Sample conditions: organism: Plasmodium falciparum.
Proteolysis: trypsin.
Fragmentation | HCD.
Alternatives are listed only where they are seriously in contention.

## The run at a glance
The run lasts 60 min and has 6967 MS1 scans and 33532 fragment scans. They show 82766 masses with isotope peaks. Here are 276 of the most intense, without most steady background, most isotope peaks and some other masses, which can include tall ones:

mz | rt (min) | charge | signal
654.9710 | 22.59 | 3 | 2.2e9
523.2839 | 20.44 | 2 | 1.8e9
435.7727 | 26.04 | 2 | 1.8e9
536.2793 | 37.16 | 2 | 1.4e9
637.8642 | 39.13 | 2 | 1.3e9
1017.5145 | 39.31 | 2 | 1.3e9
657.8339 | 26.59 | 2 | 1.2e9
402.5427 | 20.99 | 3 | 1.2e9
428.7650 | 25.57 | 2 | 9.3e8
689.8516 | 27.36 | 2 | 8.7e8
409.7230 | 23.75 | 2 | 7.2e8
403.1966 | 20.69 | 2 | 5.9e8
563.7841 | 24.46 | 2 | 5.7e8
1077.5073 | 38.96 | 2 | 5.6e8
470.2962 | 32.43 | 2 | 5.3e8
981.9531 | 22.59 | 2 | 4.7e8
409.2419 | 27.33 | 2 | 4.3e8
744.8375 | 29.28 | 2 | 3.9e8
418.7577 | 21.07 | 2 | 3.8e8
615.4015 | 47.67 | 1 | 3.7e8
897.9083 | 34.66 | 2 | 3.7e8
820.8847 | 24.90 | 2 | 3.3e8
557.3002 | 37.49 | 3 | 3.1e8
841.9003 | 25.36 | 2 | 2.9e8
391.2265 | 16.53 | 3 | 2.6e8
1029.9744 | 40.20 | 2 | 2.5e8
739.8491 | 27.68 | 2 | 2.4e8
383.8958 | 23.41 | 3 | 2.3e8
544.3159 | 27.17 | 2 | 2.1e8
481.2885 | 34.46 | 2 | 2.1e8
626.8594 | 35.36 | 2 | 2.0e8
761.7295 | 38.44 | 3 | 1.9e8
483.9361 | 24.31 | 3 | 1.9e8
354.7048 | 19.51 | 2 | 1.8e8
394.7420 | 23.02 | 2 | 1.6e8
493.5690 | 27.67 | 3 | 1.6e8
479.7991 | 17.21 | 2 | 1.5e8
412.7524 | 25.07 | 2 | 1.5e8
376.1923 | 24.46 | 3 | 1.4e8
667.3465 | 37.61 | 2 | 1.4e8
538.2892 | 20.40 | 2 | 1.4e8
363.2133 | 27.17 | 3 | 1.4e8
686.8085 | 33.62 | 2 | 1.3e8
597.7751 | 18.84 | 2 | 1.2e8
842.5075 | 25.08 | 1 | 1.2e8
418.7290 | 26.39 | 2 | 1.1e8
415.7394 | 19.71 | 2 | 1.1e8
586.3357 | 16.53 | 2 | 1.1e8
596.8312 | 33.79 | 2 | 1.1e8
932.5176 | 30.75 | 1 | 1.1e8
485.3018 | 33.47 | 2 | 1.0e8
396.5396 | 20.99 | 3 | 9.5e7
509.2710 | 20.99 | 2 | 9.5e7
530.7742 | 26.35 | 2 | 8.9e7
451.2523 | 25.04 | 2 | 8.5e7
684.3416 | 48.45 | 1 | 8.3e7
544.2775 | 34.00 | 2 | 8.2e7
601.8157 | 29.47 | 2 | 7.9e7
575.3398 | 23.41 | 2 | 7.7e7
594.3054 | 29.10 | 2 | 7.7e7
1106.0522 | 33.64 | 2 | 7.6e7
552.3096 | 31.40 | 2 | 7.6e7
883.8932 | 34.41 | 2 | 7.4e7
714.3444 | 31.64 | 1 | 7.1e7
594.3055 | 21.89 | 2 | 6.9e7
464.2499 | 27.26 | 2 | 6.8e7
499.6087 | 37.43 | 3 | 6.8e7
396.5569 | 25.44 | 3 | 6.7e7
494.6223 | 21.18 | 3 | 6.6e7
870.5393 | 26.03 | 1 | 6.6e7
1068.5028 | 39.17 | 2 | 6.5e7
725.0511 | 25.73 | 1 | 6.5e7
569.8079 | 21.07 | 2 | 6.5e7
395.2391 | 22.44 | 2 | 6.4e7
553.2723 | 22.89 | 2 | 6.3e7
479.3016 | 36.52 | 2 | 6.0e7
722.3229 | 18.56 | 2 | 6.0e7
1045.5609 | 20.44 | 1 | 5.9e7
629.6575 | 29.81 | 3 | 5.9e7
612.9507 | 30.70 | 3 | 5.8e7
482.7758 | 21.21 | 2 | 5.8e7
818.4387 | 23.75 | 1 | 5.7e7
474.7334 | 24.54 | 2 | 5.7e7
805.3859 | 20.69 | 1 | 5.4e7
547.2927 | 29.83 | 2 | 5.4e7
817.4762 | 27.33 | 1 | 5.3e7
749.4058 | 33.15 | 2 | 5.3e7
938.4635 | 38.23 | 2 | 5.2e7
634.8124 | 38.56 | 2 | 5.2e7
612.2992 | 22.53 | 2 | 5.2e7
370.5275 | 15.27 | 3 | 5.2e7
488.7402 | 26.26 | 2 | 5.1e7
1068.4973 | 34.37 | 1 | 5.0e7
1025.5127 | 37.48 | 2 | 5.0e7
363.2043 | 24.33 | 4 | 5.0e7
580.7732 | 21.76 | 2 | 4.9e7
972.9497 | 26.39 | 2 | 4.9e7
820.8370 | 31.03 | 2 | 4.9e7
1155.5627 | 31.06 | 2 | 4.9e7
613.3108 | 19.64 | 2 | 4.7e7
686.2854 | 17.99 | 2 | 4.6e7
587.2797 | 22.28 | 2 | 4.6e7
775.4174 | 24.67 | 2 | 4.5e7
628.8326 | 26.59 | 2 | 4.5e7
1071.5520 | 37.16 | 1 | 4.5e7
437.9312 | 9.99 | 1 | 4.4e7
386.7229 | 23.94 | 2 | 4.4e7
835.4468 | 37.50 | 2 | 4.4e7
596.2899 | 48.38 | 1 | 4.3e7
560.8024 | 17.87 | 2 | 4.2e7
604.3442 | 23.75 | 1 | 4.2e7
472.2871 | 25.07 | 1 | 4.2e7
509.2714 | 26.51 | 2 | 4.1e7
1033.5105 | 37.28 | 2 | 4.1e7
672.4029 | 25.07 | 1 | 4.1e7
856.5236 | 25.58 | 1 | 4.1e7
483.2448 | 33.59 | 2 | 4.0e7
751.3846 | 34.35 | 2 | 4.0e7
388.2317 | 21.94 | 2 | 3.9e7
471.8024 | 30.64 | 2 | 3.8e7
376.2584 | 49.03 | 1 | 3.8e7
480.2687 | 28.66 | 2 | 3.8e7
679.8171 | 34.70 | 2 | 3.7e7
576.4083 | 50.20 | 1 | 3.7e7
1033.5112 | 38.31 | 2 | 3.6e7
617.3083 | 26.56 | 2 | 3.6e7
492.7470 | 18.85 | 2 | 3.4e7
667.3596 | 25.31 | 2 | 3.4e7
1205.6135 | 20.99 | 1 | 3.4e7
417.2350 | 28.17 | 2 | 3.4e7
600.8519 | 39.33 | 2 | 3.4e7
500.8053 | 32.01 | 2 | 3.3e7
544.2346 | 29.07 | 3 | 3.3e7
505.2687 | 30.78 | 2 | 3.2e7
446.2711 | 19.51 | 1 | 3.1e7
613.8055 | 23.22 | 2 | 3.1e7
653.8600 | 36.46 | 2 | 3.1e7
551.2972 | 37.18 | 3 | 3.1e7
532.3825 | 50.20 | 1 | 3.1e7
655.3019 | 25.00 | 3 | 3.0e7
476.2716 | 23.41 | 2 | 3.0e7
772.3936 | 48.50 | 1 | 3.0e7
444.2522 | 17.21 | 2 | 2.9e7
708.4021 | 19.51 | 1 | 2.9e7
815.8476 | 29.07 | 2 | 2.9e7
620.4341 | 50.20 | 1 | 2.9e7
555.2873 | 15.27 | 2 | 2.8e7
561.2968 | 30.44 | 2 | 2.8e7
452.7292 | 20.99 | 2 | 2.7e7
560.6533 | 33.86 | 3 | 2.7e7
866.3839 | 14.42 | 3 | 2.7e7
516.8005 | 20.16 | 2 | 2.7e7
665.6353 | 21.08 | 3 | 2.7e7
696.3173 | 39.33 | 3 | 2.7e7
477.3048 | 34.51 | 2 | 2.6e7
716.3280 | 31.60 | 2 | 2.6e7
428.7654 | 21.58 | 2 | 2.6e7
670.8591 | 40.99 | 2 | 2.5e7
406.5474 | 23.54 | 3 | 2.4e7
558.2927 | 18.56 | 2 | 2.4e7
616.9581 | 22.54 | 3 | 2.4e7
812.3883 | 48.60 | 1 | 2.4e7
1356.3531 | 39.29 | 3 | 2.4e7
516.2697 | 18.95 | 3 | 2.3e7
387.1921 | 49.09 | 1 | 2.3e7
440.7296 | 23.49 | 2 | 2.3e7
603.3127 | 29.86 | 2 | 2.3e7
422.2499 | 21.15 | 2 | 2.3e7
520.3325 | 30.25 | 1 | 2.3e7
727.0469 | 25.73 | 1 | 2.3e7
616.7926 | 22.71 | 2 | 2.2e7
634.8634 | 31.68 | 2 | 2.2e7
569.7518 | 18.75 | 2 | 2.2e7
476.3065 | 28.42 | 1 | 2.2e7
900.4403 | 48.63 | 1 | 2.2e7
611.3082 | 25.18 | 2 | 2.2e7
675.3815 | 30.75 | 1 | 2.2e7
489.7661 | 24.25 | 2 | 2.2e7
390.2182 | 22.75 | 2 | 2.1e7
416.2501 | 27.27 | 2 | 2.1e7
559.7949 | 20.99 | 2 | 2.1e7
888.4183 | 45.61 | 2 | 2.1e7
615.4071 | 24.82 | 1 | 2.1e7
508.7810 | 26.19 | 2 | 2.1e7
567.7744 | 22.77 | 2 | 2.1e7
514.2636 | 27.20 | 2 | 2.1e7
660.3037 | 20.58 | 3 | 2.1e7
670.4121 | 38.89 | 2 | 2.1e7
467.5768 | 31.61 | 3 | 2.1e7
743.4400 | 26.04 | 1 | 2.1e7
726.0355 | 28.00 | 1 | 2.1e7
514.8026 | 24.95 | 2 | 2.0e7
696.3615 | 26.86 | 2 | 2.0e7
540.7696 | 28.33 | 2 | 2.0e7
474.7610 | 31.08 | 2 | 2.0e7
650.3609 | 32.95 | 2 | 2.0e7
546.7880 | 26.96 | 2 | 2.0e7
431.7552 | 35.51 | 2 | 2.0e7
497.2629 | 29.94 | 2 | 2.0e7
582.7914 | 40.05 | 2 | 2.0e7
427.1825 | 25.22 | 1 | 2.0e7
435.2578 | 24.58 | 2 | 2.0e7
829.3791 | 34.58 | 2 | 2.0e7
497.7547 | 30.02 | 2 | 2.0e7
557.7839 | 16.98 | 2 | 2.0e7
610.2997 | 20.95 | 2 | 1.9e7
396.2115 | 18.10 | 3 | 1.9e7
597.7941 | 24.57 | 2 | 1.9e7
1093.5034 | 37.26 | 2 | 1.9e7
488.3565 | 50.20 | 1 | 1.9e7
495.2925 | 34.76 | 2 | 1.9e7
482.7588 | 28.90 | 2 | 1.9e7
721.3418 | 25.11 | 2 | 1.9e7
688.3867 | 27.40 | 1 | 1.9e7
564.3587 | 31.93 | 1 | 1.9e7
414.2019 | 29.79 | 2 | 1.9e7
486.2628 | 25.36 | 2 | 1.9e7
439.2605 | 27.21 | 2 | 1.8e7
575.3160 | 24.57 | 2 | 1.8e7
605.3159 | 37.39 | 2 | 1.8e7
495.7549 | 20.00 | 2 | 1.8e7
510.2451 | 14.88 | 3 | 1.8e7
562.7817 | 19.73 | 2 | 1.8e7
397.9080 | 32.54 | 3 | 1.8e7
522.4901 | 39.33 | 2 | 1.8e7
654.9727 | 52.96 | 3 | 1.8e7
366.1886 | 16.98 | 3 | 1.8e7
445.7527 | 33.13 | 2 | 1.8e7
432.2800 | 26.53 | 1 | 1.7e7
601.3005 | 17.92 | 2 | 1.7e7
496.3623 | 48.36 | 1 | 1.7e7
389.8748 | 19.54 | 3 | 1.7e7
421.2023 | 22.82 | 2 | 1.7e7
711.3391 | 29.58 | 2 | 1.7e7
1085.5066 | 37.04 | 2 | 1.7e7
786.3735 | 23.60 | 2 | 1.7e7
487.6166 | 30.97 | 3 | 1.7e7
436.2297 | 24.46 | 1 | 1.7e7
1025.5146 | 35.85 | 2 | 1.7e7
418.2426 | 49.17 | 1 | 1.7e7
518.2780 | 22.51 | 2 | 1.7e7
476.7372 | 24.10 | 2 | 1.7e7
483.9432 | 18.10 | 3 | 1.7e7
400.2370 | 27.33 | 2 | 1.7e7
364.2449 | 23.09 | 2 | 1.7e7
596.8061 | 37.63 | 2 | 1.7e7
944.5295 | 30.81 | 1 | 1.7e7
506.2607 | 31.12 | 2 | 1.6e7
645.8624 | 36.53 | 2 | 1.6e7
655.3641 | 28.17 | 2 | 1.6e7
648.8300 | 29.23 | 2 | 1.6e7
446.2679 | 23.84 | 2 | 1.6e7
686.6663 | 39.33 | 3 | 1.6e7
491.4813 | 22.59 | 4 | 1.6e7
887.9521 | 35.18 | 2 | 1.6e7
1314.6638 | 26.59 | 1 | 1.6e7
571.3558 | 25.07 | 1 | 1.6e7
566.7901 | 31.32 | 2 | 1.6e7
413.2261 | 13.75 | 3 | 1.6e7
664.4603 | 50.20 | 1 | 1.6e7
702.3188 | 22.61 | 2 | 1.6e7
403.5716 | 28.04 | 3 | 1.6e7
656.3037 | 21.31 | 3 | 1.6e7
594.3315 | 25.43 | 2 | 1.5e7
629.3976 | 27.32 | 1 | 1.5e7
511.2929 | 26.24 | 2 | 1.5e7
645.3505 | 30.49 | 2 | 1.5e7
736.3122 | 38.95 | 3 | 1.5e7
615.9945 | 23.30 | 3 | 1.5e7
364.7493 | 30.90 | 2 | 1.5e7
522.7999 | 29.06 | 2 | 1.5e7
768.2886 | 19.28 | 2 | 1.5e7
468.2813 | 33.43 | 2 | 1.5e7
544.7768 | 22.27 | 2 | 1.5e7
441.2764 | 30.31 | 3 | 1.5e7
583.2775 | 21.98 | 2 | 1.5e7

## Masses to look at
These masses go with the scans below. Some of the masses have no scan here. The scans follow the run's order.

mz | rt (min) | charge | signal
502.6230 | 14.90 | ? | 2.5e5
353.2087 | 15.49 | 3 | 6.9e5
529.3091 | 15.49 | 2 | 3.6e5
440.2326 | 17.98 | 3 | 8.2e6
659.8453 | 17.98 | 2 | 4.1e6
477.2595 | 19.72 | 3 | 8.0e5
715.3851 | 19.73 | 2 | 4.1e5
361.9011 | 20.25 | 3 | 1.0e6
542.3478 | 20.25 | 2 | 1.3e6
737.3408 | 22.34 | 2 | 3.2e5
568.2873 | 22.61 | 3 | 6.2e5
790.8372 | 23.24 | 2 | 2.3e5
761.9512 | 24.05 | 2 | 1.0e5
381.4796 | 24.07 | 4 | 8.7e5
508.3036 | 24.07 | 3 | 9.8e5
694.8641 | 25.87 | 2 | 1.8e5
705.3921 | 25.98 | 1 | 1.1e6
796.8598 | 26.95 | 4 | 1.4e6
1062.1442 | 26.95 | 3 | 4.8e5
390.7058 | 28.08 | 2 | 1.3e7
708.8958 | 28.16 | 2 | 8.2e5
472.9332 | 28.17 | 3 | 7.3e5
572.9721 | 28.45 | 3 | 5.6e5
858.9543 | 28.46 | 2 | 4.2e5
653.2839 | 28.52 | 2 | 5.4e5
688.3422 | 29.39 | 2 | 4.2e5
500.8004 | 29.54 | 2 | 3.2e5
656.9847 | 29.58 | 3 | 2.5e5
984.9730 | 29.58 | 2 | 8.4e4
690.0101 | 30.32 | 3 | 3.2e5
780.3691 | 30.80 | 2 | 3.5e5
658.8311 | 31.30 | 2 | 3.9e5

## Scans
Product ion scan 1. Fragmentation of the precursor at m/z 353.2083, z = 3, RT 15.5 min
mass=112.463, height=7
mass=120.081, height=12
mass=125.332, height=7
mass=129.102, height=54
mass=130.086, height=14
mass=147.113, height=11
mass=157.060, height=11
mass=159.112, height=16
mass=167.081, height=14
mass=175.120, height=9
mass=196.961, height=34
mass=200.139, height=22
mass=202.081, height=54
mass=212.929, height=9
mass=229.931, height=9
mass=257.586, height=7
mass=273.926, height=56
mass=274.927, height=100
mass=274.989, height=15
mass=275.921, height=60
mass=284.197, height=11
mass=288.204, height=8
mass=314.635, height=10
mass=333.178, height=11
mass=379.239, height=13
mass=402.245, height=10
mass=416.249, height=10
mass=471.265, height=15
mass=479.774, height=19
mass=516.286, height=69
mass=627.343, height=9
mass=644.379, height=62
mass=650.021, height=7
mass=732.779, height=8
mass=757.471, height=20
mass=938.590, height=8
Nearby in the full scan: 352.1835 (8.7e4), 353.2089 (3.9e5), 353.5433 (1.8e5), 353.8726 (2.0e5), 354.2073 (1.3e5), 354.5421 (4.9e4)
Fragment annotation:
mz,ion
175.12,y1+
288.20,y2+
402.25,y3+
516.29,y4+
644.38,y5+
757.47,y6+
379.24,y6++
479.77,y8++
471.27,y8-NH3++
159.11,a2+
Best hit: VSNIKNNLR
Estimated confidence: 0.99
Other contenders: n/a

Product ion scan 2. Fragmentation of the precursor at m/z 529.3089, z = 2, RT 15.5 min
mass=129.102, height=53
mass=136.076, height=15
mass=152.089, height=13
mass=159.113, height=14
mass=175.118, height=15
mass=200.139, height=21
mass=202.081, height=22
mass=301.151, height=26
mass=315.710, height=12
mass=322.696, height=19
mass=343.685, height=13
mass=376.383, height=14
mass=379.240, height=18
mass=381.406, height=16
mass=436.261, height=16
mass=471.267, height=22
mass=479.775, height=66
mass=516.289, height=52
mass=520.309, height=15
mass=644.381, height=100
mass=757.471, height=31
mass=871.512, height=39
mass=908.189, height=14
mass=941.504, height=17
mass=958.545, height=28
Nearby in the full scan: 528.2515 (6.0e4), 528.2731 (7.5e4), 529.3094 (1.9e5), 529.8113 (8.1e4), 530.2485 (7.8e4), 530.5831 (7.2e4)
Same neutral mass as scan 1, in a different charge state and at about the same time. The peaks in common include that scan's y1+, y4+, y5+, y6+, y6++ and y8++.
Fragment annotation:
mz,ion
175.12,y1+
516.29,y4+
644.38,y5+
322.70,y5++
757.47,y6+
379.24,y6++
871.51,y7+
436.26,y7++
958.55,y8+
479.78,y8++
301.15,b3+
471.27,y8-NH3++
159.11,a2+
520.31,precursor-H2O++
202.08,int(SN)
Best hit: VSNIKNNLR
Estimated confidence: 0.99
Other contenders: n/a

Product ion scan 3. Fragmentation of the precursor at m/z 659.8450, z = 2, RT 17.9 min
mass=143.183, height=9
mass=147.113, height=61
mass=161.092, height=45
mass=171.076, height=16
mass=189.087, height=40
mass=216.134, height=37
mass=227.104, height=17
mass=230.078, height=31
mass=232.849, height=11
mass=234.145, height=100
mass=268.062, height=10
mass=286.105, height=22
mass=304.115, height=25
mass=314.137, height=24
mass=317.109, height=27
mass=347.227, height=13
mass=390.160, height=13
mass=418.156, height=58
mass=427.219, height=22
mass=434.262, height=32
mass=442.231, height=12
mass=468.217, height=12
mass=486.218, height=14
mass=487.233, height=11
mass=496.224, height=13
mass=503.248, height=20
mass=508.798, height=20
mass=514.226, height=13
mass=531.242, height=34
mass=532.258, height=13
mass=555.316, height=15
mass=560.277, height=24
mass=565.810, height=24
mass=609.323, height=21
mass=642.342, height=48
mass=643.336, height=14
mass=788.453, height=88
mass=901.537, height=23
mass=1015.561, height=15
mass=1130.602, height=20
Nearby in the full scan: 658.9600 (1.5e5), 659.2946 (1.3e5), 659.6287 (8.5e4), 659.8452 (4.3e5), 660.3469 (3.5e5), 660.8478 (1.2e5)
Fragment annotation:
mz,ion
147.11,y1+
234.15,y2+
347.23,y3+
434.26,y4+
788.45,y7+
901.54,y8+
1130.60,y10+
565.81,y10++
609.32,y11++
189.09,b2+
304.12,b3+
418.16,b4+
531.24,b5+
216.13,y2-H2O+
642.34,y6-H2O+
643.34,y6-NH3+
171.08,b2-H2O+
286.11,b3-H2O+
161.09,a2+
390.16,a4+
503.25,a5+
227.10,int(PE)
230.08,int(DN)
314.14,int(PES)
317.11,int(SDN)
427.22,int(PESL)
442.23,int(KPES)
Best hit: TSDNIKPESLSK
Estimated confidence: 0.99
Other contenders: n/a

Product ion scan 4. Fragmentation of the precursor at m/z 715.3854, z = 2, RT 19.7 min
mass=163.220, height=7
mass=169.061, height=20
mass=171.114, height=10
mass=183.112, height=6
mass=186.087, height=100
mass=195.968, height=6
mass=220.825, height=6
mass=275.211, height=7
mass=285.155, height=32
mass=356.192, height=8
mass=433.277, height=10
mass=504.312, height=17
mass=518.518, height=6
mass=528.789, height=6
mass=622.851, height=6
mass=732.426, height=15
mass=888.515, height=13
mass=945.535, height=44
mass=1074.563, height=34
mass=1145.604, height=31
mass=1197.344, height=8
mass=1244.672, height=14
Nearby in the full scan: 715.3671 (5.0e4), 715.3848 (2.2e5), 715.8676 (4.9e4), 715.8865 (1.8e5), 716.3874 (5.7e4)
Fragment annotation:
mz,ion
275.21,y2+
433.28,y4+
504.31,y5+
732.43,y7+
888.52,y9+
945.54,y10+
1074.56,y11+
1145.60,y12+
1244.67,y13+
622.85,y13++
186.09,b2+
285.16,b3+
356.19,b4+
528.79,y11-H2O++
169.06,b2-NH3+
171.11,int(VA)
Best hit: GQVAEGGVLDASAKK
Estimated confidence: 0.99
Other contenders: n/a

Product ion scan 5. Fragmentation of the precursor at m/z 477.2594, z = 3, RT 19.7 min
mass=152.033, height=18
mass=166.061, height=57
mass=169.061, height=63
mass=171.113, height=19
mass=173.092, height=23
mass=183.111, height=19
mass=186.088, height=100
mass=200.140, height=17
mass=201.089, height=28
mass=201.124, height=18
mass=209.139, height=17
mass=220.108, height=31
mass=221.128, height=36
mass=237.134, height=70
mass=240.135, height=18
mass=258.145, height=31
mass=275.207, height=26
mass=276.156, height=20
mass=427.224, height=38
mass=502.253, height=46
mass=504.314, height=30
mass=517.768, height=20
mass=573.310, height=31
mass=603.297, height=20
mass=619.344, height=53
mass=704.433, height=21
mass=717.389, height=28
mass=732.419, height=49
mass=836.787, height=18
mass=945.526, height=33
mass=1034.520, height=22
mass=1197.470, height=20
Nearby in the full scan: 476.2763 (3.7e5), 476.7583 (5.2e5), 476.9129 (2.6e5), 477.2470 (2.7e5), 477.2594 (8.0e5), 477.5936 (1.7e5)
Same neutral mass as scan 4, in a different charge state and at about the same time. Shared peaks include that scan's b2+, y2+, y5+, y7+ and y10+.
Fragment annotation:
mz,ion
275.21,y2+
504.31,y5+
619.34,y6+
732.42,y7+
945.53,y10+
573.31,y12++
186.09,b2+
169.06,b2-NH3+
Best hit: GQVAEGGVLDASAKK
Estimated confidence: 0.99
Other contenders: n/a

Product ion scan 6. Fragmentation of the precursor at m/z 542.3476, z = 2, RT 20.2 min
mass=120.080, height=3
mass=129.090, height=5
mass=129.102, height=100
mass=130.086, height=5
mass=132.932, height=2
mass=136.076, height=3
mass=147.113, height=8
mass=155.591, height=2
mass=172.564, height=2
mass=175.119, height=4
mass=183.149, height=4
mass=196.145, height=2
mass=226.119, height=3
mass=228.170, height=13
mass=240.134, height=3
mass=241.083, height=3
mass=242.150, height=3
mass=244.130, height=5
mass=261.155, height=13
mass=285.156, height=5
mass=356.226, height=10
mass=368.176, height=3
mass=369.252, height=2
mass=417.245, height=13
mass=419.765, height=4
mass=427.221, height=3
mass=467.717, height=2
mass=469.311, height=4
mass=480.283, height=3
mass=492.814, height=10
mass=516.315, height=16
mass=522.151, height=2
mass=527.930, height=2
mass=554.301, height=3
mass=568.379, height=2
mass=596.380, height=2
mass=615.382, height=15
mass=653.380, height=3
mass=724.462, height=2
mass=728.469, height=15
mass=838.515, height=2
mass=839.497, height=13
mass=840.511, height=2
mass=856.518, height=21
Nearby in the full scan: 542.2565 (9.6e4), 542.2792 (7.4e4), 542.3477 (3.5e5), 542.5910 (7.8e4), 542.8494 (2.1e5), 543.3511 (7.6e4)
Fragment annotation:
mz,ion
147.11,y1+
261.16,y2+
417.25,y4+
516.32,y5+
615.38,y6+
728.47,y7+
856.52,y8+
492.81,y9++
228.17,b2+
356.23,b3+
469.31,b4+
568.38,b5+
724.46,b7+
129.10,y1-H2O+
130.09,y1-NH3+
244.13,y2-NH3+
839.50,y8-NH3+
242.15,int(QI)
369.25,int(IVVG)
Best hit: VKQIVVGVNK
Estimated confidence: 0.99
Other contenders: n/a

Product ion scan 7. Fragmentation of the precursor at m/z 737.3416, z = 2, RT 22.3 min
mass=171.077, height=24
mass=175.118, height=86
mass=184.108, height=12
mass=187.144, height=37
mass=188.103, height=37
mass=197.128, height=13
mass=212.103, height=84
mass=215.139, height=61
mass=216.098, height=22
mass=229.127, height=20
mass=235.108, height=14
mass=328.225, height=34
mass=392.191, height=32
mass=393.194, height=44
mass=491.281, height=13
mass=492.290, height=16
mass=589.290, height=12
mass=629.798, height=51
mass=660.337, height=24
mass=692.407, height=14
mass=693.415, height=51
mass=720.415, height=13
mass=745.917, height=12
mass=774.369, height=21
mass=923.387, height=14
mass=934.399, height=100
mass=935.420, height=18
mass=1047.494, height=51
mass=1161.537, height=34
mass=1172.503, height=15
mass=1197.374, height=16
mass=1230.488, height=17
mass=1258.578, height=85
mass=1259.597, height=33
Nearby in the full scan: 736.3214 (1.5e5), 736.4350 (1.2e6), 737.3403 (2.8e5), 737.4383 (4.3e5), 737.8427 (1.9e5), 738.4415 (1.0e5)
Fragment annotation:
mz,ion
175.12,y1+
660.34,y5+
774.37,y6+
934.40,y7+
1047.49,y8+
1161.54,y9+
1258.58,y10+
629.80,y10++
216.10,b2+
188.10,a2+
184.11,int(PN-CO)
212.10,int(PN)
Best hit: NTPNIC[Carbamidomethyl]NNELER
Estimated confidence: 0.99
Other contenders: n/a

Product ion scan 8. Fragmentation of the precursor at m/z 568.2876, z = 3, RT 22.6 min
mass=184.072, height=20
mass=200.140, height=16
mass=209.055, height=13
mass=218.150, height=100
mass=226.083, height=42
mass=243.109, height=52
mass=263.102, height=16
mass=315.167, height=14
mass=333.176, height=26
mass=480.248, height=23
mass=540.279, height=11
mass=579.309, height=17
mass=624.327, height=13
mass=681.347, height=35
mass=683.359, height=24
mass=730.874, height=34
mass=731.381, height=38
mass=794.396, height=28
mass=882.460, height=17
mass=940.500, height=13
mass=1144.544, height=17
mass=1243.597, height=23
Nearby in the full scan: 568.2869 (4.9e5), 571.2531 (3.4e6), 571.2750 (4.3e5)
Fragment annotation:
mz,ion
218.15,y2+
333.18,y3+
480.25,y4+
579.31,y5+
794.40,y7+
681.35,y12++
730.87,y13++
243.11,b2+
683.36,b6+
200.14,y2-H2O+
315.17,y3-H2O+
226.08,b2-NH3+
263.10,int(FD)
731.38,y13++ iso1
Best hit: NQVARNPENTVFDAK
Estimated confidence: 0.99
Other contenders: n/a

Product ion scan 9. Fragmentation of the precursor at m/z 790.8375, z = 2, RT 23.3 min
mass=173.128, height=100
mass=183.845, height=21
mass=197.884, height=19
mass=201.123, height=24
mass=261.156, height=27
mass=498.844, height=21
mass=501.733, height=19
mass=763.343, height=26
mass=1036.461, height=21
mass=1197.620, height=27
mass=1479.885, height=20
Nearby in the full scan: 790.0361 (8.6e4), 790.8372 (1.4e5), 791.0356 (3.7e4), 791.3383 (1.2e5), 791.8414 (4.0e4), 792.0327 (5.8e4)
Fragment annotation:
mz,ion
261.16,y2+
763.34,y6+
1036.46,y8+
201.12,b2+
173.13,a2+
Best hit: SLNDDC[Carbamidomethyl]LNMEQNK
Estimated confidence: 0.90
Other contenders: n/a

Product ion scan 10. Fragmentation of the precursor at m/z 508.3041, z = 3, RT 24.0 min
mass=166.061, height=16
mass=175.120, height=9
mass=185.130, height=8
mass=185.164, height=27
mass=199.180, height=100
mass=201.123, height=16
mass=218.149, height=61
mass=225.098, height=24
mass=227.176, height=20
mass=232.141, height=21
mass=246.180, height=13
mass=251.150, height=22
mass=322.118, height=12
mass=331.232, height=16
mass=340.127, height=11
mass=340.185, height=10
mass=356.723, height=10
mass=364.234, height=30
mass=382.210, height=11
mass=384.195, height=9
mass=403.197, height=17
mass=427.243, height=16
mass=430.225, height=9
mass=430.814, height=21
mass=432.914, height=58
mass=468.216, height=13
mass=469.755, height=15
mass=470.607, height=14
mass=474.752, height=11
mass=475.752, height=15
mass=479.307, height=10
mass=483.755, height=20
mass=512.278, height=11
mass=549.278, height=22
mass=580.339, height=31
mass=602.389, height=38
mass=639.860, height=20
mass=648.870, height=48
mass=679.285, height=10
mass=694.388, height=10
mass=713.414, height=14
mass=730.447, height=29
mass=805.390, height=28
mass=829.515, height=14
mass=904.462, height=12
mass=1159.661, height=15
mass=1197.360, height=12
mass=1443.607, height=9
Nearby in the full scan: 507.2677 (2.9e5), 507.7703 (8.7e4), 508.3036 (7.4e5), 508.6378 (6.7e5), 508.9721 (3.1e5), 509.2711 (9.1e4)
Fragment annotation:
mz,ion
218.15,y2+
331.23,y3+
602.39,y6+
730.45,y7+
829.52,y8+
479.31,y9++
1159.66,y11+
580.34,y11++
648.87,y12++
432.91,y12+++
470.61,y13+++
227.18,b2+
364.23,b3+
694.39,b6+
201.12,y2-NH3+
713.41,y7-NH3+
356.72,y7-H2O++
639.86,y12-H2O++
199.18,a2+
185.13,int(LA)
225.10,int(HS)
251.15,int(IH)
340.13,int(HSD)
468.22,int(HSDK)
Best hit: IIHSDKVQASLLAK
Estimated confidence: 0.99
Other contenders: n/a

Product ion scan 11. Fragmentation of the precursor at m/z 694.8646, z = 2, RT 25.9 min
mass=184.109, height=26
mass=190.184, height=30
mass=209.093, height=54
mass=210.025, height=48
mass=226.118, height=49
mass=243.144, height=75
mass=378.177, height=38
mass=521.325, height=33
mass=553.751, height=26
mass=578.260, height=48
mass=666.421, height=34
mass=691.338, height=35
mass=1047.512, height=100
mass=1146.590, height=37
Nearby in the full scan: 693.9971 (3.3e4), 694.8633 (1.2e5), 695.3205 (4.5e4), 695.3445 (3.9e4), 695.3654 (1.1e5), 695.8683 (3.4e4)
Fragment annotation:
mz,ion
378.18,y3+
578.26,y5+
691.34,y6+
1047.51,y9+
1146.59,y10+
243.14,b2+
226.12,b2-NH3+
Best hit: NKVEQVIAECQK
Estimated confidence: 0.90
Other contenders: n/a

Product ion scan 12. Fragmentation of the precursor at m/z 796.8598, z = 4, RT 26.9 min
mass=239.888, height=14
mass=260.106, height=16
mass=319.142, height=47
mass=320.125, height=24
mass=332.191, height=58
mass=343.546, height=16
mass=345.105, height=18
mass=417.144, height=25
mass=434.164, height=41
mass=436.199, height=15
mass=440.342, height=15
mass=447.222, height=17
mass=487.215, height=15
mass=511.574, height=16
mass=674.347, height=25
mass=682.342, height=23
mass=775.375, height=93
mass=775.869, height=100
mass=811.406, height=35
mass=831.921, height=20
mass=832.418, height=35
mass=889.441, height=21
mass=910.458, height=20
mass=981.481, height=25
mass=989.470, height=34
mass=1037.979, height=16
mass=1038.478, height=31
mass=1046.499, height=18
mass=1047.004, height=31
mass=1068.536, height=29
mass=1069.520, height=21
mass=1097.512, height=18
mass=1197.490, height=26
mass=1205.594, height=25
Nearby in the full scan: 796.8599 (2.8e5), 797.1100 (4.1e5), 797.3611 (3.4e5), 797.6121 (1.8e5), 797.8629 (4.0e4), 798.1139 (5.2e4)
Fragment annotation:
mz,ion
332.19,y3+
447.22,y4+
674.35,y6+
811.41,y7+
910.46,y8+
1068.54,y10+
1205.59,y11+
682.34,y13++
775.38,y15++
831.92,y16++
989.47,y19++
1046.50,y20++
319.14,b3+
434.16,b4+
1037.98,y20-NH3++
417.14,b4-NH3+
320.13,int(GFD)
345.11,int(NDD)
832.42,y16++ iso1
1038.48,y20-NH3++ iso1
1047.00,y20++ iso1
Best hit: NGFDLNDDTTNSNNLGEGTHSAVHNLDGQK
Estimated confidence: 0.90
Other contenders: n/a

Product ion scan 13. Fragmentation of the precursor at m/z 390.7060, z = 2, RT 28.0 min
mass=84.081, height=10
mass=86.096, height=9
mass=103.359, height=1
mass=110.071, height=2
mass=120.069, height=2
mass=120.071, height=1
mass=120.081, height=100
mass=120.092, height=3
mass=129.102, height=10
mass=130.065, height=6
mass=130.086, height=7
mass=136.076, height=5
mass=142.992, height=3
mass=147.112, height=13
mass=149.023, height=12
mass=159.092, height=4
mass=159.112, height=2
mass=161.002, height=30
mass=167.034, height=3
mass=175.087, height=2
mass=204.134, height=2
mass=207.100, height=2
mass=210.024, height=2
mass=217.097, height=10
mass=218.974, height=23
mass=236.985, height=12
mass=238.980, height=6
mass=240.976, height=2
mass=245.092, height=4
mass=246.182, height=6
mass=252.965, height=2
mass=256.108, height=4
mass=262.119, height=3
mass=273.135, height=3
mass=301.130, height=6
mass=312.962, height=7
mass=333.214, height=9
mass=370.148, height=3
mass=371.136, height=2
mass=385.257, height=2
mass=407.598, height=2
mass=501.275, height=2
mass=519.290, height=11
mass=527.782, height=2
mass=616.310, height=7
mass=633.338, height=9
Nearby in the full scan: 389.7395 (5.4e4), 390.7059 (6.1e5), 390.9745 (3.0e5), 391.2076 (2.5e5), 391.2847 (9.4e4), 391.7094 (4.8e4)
Fragment annotation: no assignments
Best hit: unidentified

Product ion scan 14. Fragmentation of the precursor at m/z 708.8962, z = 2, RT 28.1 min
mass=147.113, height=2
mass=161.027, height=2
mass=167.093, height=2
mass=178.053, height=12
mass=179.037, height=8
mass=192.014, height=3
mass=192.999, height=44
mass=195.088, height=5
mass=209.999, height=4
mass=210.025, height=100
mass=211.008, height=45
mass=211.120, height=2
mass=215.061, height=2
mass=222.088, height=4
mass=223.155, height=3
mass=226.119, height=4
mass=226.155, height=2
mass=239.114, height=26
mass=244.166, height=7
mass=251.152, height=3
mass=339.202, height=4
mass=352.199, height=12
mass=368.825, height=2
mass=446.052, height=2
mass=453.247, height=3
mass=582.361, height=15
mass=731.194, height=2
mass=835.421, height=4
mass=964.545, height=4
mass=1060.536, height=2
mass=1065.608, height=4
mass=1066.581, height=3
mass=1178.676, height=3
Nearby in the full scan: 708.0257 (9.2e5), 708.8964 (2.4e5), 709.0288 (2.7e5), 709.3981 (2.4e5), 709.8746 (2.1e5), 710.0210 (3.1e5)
Fragment annotation:
mz,ion
147.11,y1+
244.17,y2+
582.36,y5+
964.55,y9+
1065.61,y10+
1178.68,y11+
239.11,b2+
352.20,b3+
453.25,b4+
835.42,b8+
1060.54,b10+
226.16,y2-H2O+
211.12,a2+
339.20,int(PQL)
Best hit: THITPDAVPQLPK
Estimated confidence: 0.99
Other contenders: n/a

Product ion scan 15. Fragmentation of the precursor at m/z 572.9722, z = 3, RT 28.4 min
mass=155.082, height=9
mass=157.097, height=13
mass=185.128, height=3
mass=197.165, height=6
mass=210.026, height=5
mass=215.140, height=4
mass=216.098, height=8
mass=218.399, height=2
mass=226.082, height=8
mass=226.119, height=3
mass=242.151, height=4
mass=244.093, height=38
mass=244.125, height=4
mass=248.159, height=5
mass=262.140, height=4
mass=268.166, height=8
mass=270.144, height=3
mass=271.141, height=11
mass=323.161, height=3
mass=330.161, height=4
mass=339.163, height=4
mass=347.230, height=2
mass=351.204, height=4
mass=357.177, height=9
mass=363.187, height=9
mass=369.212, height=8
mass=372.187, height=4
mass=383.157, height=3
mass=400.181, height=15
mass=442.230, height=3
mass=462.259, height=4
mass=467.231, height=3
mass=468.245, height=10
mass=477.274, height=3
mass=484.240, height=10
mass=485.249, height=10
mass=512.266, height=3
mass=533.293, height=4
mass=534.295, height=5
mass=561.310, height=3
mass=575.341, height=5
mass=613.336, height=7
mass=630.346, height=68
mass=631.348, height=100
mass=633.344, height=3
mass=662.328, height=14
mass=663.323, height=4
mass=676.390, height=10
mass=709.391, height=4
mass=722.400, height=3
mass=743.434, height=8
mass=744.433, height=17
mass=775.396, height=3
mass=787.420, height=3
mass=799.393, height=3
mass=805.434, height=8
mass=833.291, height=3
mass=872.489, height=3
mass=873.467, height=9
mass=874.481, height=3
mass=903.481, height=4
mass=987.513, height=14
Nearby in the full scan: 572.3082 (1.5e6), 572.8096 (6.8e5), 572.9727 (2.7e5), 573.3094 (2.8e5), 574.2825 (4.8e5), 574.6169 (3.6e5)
Fragment annotation:
mz,ion
248.16,y2+
347.23,y3+
462.26,y4+
575.34,y5+
676.39,y6+
805.43,y7+
244.13,b2+
799.39,b7+
787.42,y7-H2O+
226.12,b2-H2O+
270.14,b5-H2O++
512.27,b9-H2O++
Best hit: DKLAEQNLETLDVTK
Estimated confidence: 0.90
Other contenders: n/a
Probably mixed in: GVNEIPGLTDK, 2+, precursor 571.81. Ions: b2+ 157.10, y2+ 262.14, b3+ 271.14, y3+ 363.19, b4+ 400.18, y5+ 533.29, y6+ 630.35, y7+ 743.43

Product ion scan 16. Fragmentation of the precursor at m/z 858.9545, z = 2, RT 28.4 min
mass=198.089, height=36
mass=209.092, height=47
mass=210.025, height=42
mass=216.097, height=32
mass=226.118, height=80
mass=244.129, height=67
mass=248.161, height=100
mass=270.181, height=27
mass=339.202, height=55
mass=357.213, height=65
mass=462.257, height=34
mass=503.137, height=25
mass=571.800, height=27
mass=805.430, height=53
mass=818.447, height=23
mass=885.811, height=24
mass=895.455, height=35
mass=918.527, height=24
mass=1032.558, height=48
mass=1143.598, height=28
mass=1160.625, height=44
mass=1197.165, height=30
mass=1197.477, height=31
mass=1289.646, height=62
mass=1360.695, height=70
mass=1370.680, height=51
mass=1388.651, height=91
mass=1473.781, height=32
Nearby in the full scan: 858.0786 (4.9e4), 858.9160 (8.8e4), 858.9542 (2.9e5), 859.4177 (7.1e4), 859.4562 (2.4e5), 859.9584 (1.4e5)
The same neutral mass as scan 15, at another charge and at about the same time. The peaks in common include scan 15's b2+, y2+, y4+ and y7+.
Fragment annotation:
mz,ion
248.16,y2+
462.26,y4+
805.43,y7+
1032.56,y9+
1160.63,y10+
1360.70,y12+
1473.78,y13+
244.13,b2+
357.21,b3+
1370.68,b12+
1143.60,y10-NH3+
226.12,b2-H2O+
339.20,b3-H2O+
895.46,b8-NH3+
Best hit: DKLAEQNLETLDVTK
Estimated confidence: 0.99
Other contenders: n/a

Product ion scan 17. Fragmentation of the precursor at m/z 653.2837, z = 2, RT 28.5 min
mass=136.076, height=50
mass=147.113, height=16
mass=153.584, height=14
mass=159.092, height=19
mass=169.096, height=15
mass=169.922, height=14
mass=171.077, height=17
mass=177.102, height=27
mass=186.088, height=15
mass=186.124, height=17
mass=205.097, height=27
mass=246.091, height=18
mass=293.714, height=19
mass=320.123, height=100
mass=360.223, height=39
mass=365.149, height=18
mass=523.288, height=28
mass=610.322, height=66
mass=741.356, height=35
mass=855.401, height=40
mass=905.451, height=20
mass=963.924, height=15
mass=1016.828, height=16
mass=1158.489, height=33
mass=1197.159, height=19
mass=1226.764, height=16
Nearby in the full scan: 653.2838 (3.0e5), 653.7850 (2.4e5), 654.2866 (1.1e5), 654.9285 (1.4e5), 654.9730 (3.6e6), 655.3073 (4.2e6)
Fragment annotation:
mz,ion
147.11,y1+
360.22,y3+
523.29,y4+
610.32,y5+
741.36,y6+
855.40,y7+
1158.49,y10+
205.10,b2+
320.12,b3+
177.10,a2+
246.09,int(MN)
136.08,imm. Y
Best hit: FGDMNMSYNVK
Estimated confidence: 0.99
Other contenders: n/a

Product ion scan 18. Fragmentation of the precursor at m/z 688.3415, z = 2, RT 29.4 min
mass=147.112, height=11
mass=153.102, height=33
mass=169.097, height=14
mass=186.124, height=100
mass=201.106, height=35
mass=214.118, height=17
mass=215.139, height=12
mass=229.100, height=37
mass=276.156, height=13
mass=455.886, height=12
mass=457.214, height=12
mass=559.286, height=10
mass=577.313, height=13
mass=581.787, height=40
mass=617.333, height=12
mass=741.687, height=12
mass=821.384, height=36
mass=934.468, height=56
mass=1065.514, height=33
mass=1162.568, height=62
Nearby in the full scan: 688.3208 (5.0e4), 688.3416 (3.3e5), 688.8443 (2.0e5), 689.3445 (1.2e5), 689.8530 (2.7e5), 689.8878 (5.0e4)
Fragment annotation:
mz,ion
147.11,y1+
276.16,y2+
577.31,y5+
821.38,y7+
934.47,y8+
1065.51,y9+
1162.57,y10+
581.79,y10++
214.12,b2+
186.12,a2+
201.11,int(PM-CO)
215.14,int(TI)
229.10,int(PM)
457.21,int(PMID)
Best hit: NVPMIDESTIEK
Estimated confidence: 0.99
Other contenders: n/a

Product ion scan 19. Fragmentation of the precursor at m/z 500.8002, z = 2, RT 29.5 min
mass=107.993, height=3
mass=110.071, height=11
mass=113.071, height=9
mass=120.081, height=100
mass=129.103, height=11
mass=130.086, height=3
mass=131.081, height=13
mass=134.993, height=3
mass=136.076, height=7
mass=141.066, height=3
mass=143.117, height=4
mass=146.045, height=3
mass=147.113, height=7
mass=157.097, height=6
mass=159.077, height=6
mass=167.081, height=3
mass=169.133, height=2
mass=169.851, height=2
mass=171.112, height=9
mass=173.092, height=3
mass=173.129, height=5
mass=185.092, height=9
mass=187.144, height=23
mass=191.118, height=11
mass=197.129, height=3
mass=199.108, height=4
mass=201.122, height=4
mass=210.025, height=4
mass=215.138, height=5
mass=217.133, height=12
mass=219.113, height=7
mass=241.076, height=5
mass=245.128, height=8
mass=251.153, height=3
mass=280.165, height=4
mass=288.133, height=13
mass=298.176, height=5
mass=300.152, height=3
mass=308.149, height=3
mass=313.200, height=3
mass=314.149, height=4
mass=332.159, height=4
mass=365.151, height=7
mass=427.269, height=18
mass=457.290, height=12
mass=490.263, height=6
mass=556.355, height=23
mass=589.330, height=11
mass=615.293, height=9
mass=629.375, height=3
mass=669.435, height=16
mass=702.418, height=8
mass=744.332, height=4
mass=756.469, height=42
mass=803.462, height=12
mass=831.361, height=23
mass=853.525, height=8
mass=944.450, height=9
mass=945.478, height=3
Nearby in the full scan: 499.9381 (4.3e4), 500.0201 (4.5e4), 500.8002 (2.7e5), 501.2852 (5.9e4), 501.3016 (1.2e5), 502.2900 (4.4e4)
Fragment annotation:
mz,ion
147.11,y1+
457.29,y4+
556.36,y5+
669.44,y6+
756.47,y7+
853.53,y8+
427.27,y8++
245.13,b2+
332.16,b3+
129.10,y1-H2O+
130.09,y1-NH3+
314.15,b3-H2O+
217.13,a2+
157.10,int(VG)
167.08,int(PS-H2O)
173.13,int(SI-CO)
185.09,int(PS)
201.12,int(SI)
280.17,int(PSI-H2O)
298.18,int(PSI)
313.20,int(VGR)
120.08,imm. F
Best hit: FPSIVGRPK
Estimated confidence: 0.99
Other contenders: n/a

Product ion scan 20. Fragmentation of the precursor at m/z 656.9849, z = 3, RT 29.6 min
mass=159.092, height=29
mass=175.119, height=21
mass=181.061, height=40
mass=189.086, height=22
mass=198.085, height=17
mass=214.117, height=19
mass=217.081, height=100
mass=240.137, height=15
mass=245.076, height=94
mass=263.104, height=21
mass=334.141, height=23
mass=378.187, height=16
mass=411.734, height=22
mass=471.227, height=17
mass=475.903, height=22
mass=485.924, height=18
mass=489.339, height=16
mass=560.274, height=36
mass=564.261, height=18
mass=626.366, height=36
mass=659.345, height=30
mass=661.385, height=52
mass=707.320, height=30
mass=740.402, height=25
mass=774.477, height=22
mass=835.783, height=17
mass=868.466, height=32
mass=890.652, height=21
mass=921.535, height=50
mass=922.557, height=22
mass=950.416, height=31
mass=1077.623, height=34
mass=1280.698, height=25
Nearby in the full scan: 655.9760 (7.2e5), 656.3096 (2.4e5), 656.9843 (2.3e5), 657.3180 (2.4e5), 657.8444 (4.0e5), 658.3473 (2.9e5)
Fragment annotation:
mz,ion
489.34,y4+
661.39,y6+
774.48,y7+
921.54,y8+
1077.62,y10+
245.08,b2+
217.08,a2+
Best hit: DEAGDTTDSGVFIGDTLKK
Estimated confidence: 0.90
Other contenders: n/a

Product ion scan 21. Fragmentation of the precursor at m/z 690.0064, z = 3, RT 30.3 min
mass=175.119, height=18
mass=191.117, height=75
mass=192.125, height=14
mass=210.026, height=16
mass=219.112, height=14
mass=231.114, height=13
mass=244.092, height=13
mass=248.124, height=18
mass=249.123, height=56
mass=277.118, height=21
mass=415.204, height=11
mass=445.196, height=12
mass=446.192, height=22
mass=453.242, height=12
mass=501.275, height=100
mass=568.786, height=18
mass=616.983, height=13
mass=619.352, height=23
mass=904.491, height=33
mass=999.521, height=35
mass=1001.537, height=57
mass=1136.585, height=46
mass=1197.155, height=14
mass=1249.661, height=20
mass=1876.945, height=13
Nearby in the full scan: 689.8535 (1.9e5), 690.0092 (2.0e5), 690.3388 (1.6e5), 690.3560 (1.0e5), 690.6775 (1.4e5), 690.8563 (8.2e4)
Fragment annotation:
mz,ion
175.12,y1+
999.52,y9+
1136.59,y10+
568.79,y10++
1249.66,y11+
219.11,b2+
191.12,a2+
Best hit: AFENEDIIHTEGNINPVR
Estimated confidence: 0.90
Other contenders: n/a

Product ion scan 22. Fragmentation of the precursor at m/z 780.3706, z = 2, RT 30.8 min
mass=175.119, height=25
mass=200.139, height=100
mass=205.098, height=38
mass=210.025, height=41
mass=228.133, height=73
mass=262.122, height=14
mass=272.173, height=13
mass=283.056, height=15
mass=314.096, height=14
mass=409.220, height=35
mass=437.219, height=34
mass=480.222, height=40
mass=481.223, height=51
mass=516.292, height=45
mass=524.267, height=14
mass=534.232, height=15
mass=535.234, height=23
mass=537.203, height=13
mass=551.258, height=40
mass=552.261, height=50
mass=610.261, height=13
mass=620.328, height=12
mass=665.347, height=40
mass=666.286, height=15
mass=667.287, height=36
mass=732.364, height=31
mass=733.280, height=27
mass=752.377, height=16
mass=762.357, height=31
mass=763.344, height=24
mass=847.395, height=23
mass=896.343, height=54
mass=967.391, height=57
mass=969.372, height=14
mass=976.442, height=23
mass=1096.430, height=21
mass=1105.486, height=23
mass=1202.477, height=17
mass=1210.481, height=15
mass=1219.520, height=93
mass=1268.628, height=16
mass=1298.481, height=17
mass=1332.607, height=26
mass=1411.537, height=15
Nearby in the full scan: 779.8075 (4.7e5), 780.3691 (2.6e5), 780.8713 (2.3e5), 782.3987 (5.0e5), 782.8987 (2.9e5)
Fragment annotation:
mz,ion
175.12,y1+
272.17,y2+
516.29,y4+
732.36,y6+
847.40,y7+
976.44,y8+
1105.49,y9+
1219.52,y10+
610.26,y10++
1332.61,y11+
228.13,b2+
1202.48,y10-NH3+
200.14,a2+
Best hit: NLINEEDSEPFPR
Estimated confidence: 0.99
Other contenders: n/a

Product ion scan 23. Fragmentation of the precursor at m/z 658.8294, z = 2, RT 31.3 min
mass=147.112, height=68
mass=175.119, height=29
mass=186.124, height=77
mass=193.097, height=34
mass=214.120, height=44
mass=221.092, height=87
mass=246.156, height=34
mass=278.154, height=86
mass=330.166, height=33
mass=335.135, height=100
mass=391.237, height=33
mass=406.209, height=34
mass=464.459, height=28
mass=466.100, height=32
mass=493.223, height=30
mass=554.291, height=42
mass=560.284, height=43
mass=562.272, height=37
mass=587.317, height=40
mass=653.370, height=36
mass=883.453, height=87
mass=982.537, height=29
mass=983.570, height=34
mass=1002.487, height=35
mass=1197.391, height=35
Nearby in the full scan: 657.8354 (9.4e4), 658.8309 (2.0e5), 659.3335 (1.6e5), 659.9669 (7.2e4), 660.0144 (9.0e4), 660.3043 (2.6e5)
Fragment annotation:
mz,ion
147.11,y1+
278.15,y2+
391.24,y3+
653.37,y5+
883.45,y7+
982.54,y8+
221.09,b2+
335.14,b3+
193.10,a2+
186.12,int(NV-CO)
214.12,int(NV)
330.17,int(VTE)
Best hit: YGNVTEVYIMK
Estimated confidence: 0.99
Other contenders: n/a

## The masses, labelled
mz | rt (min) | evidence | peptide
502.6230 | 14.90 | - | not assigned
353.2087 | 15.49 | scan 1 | VSNIKNNLR
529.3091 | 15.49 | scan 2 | VSNIKNNLR
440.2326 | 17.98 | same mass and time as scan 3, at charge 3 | TSDNIKPESLSK
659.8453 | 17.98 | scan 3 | TSDNIKPESLSK
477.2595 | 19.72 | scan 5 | GQVAEGGVLDASAKK
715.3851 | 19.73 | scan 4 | GQVAEGGVLDASAKK
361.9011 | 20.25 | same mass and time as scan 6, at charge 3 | VKQIVVGVNK
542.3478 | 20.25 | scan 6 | VKQIVVGVNK
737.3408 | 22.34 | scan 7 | NTPNIC[Carbamidomethyl]NNELER
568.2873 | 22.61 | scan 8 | NQVARNPENTVFDAK
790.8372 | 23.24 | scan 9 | SLNDDC[Carbamidomethyl]LNMEQNK
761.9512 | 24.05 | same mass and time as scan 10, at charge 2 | IIHSDKVQASLLAK
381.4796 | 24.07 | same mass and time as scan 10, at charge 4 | IIHSDKVQASLLAK
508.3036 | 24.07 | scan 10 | IIHSDKVQASLLAK
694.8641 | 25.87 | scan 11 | NKVEQVIAECQK
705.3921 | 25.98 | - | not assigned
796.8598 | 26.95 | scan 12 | NGFDLNDDTTNSNNLGEGTHSAVHNLDGQK
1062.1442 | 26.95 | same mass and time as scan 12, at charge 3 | NGFDLNDDTTNSNNLGEGTHSAVHNLDGQK
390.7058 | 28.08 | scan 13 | not assigned
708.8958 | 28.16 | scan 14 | THITPDAVPQLPK
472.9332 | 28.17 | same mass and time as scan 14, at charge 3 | THITPDAVPQLPK
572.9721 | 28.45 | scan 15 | DKLAEQNLETLDVTK
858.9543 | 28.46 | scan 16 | DKLAEQNLETLDVTK
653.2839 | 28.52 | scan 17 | FGDMNMSYNVK
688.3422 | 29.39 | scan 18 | NVPMIDESTIEK
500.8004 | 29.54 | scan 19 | FPSIVGRPK
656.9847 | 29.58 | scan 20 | DEAGDTTDSGVFIGDTLKK
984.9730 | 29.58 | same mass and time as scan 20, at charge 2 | DEAGDTTDSGVFIGDTLKK
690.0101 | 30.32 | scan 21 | AFENEDIIHTEGNINPVR
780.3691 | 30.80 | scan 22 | NLINEEDSEPFPR
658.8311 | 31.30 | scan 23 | YGNVTEVYIMK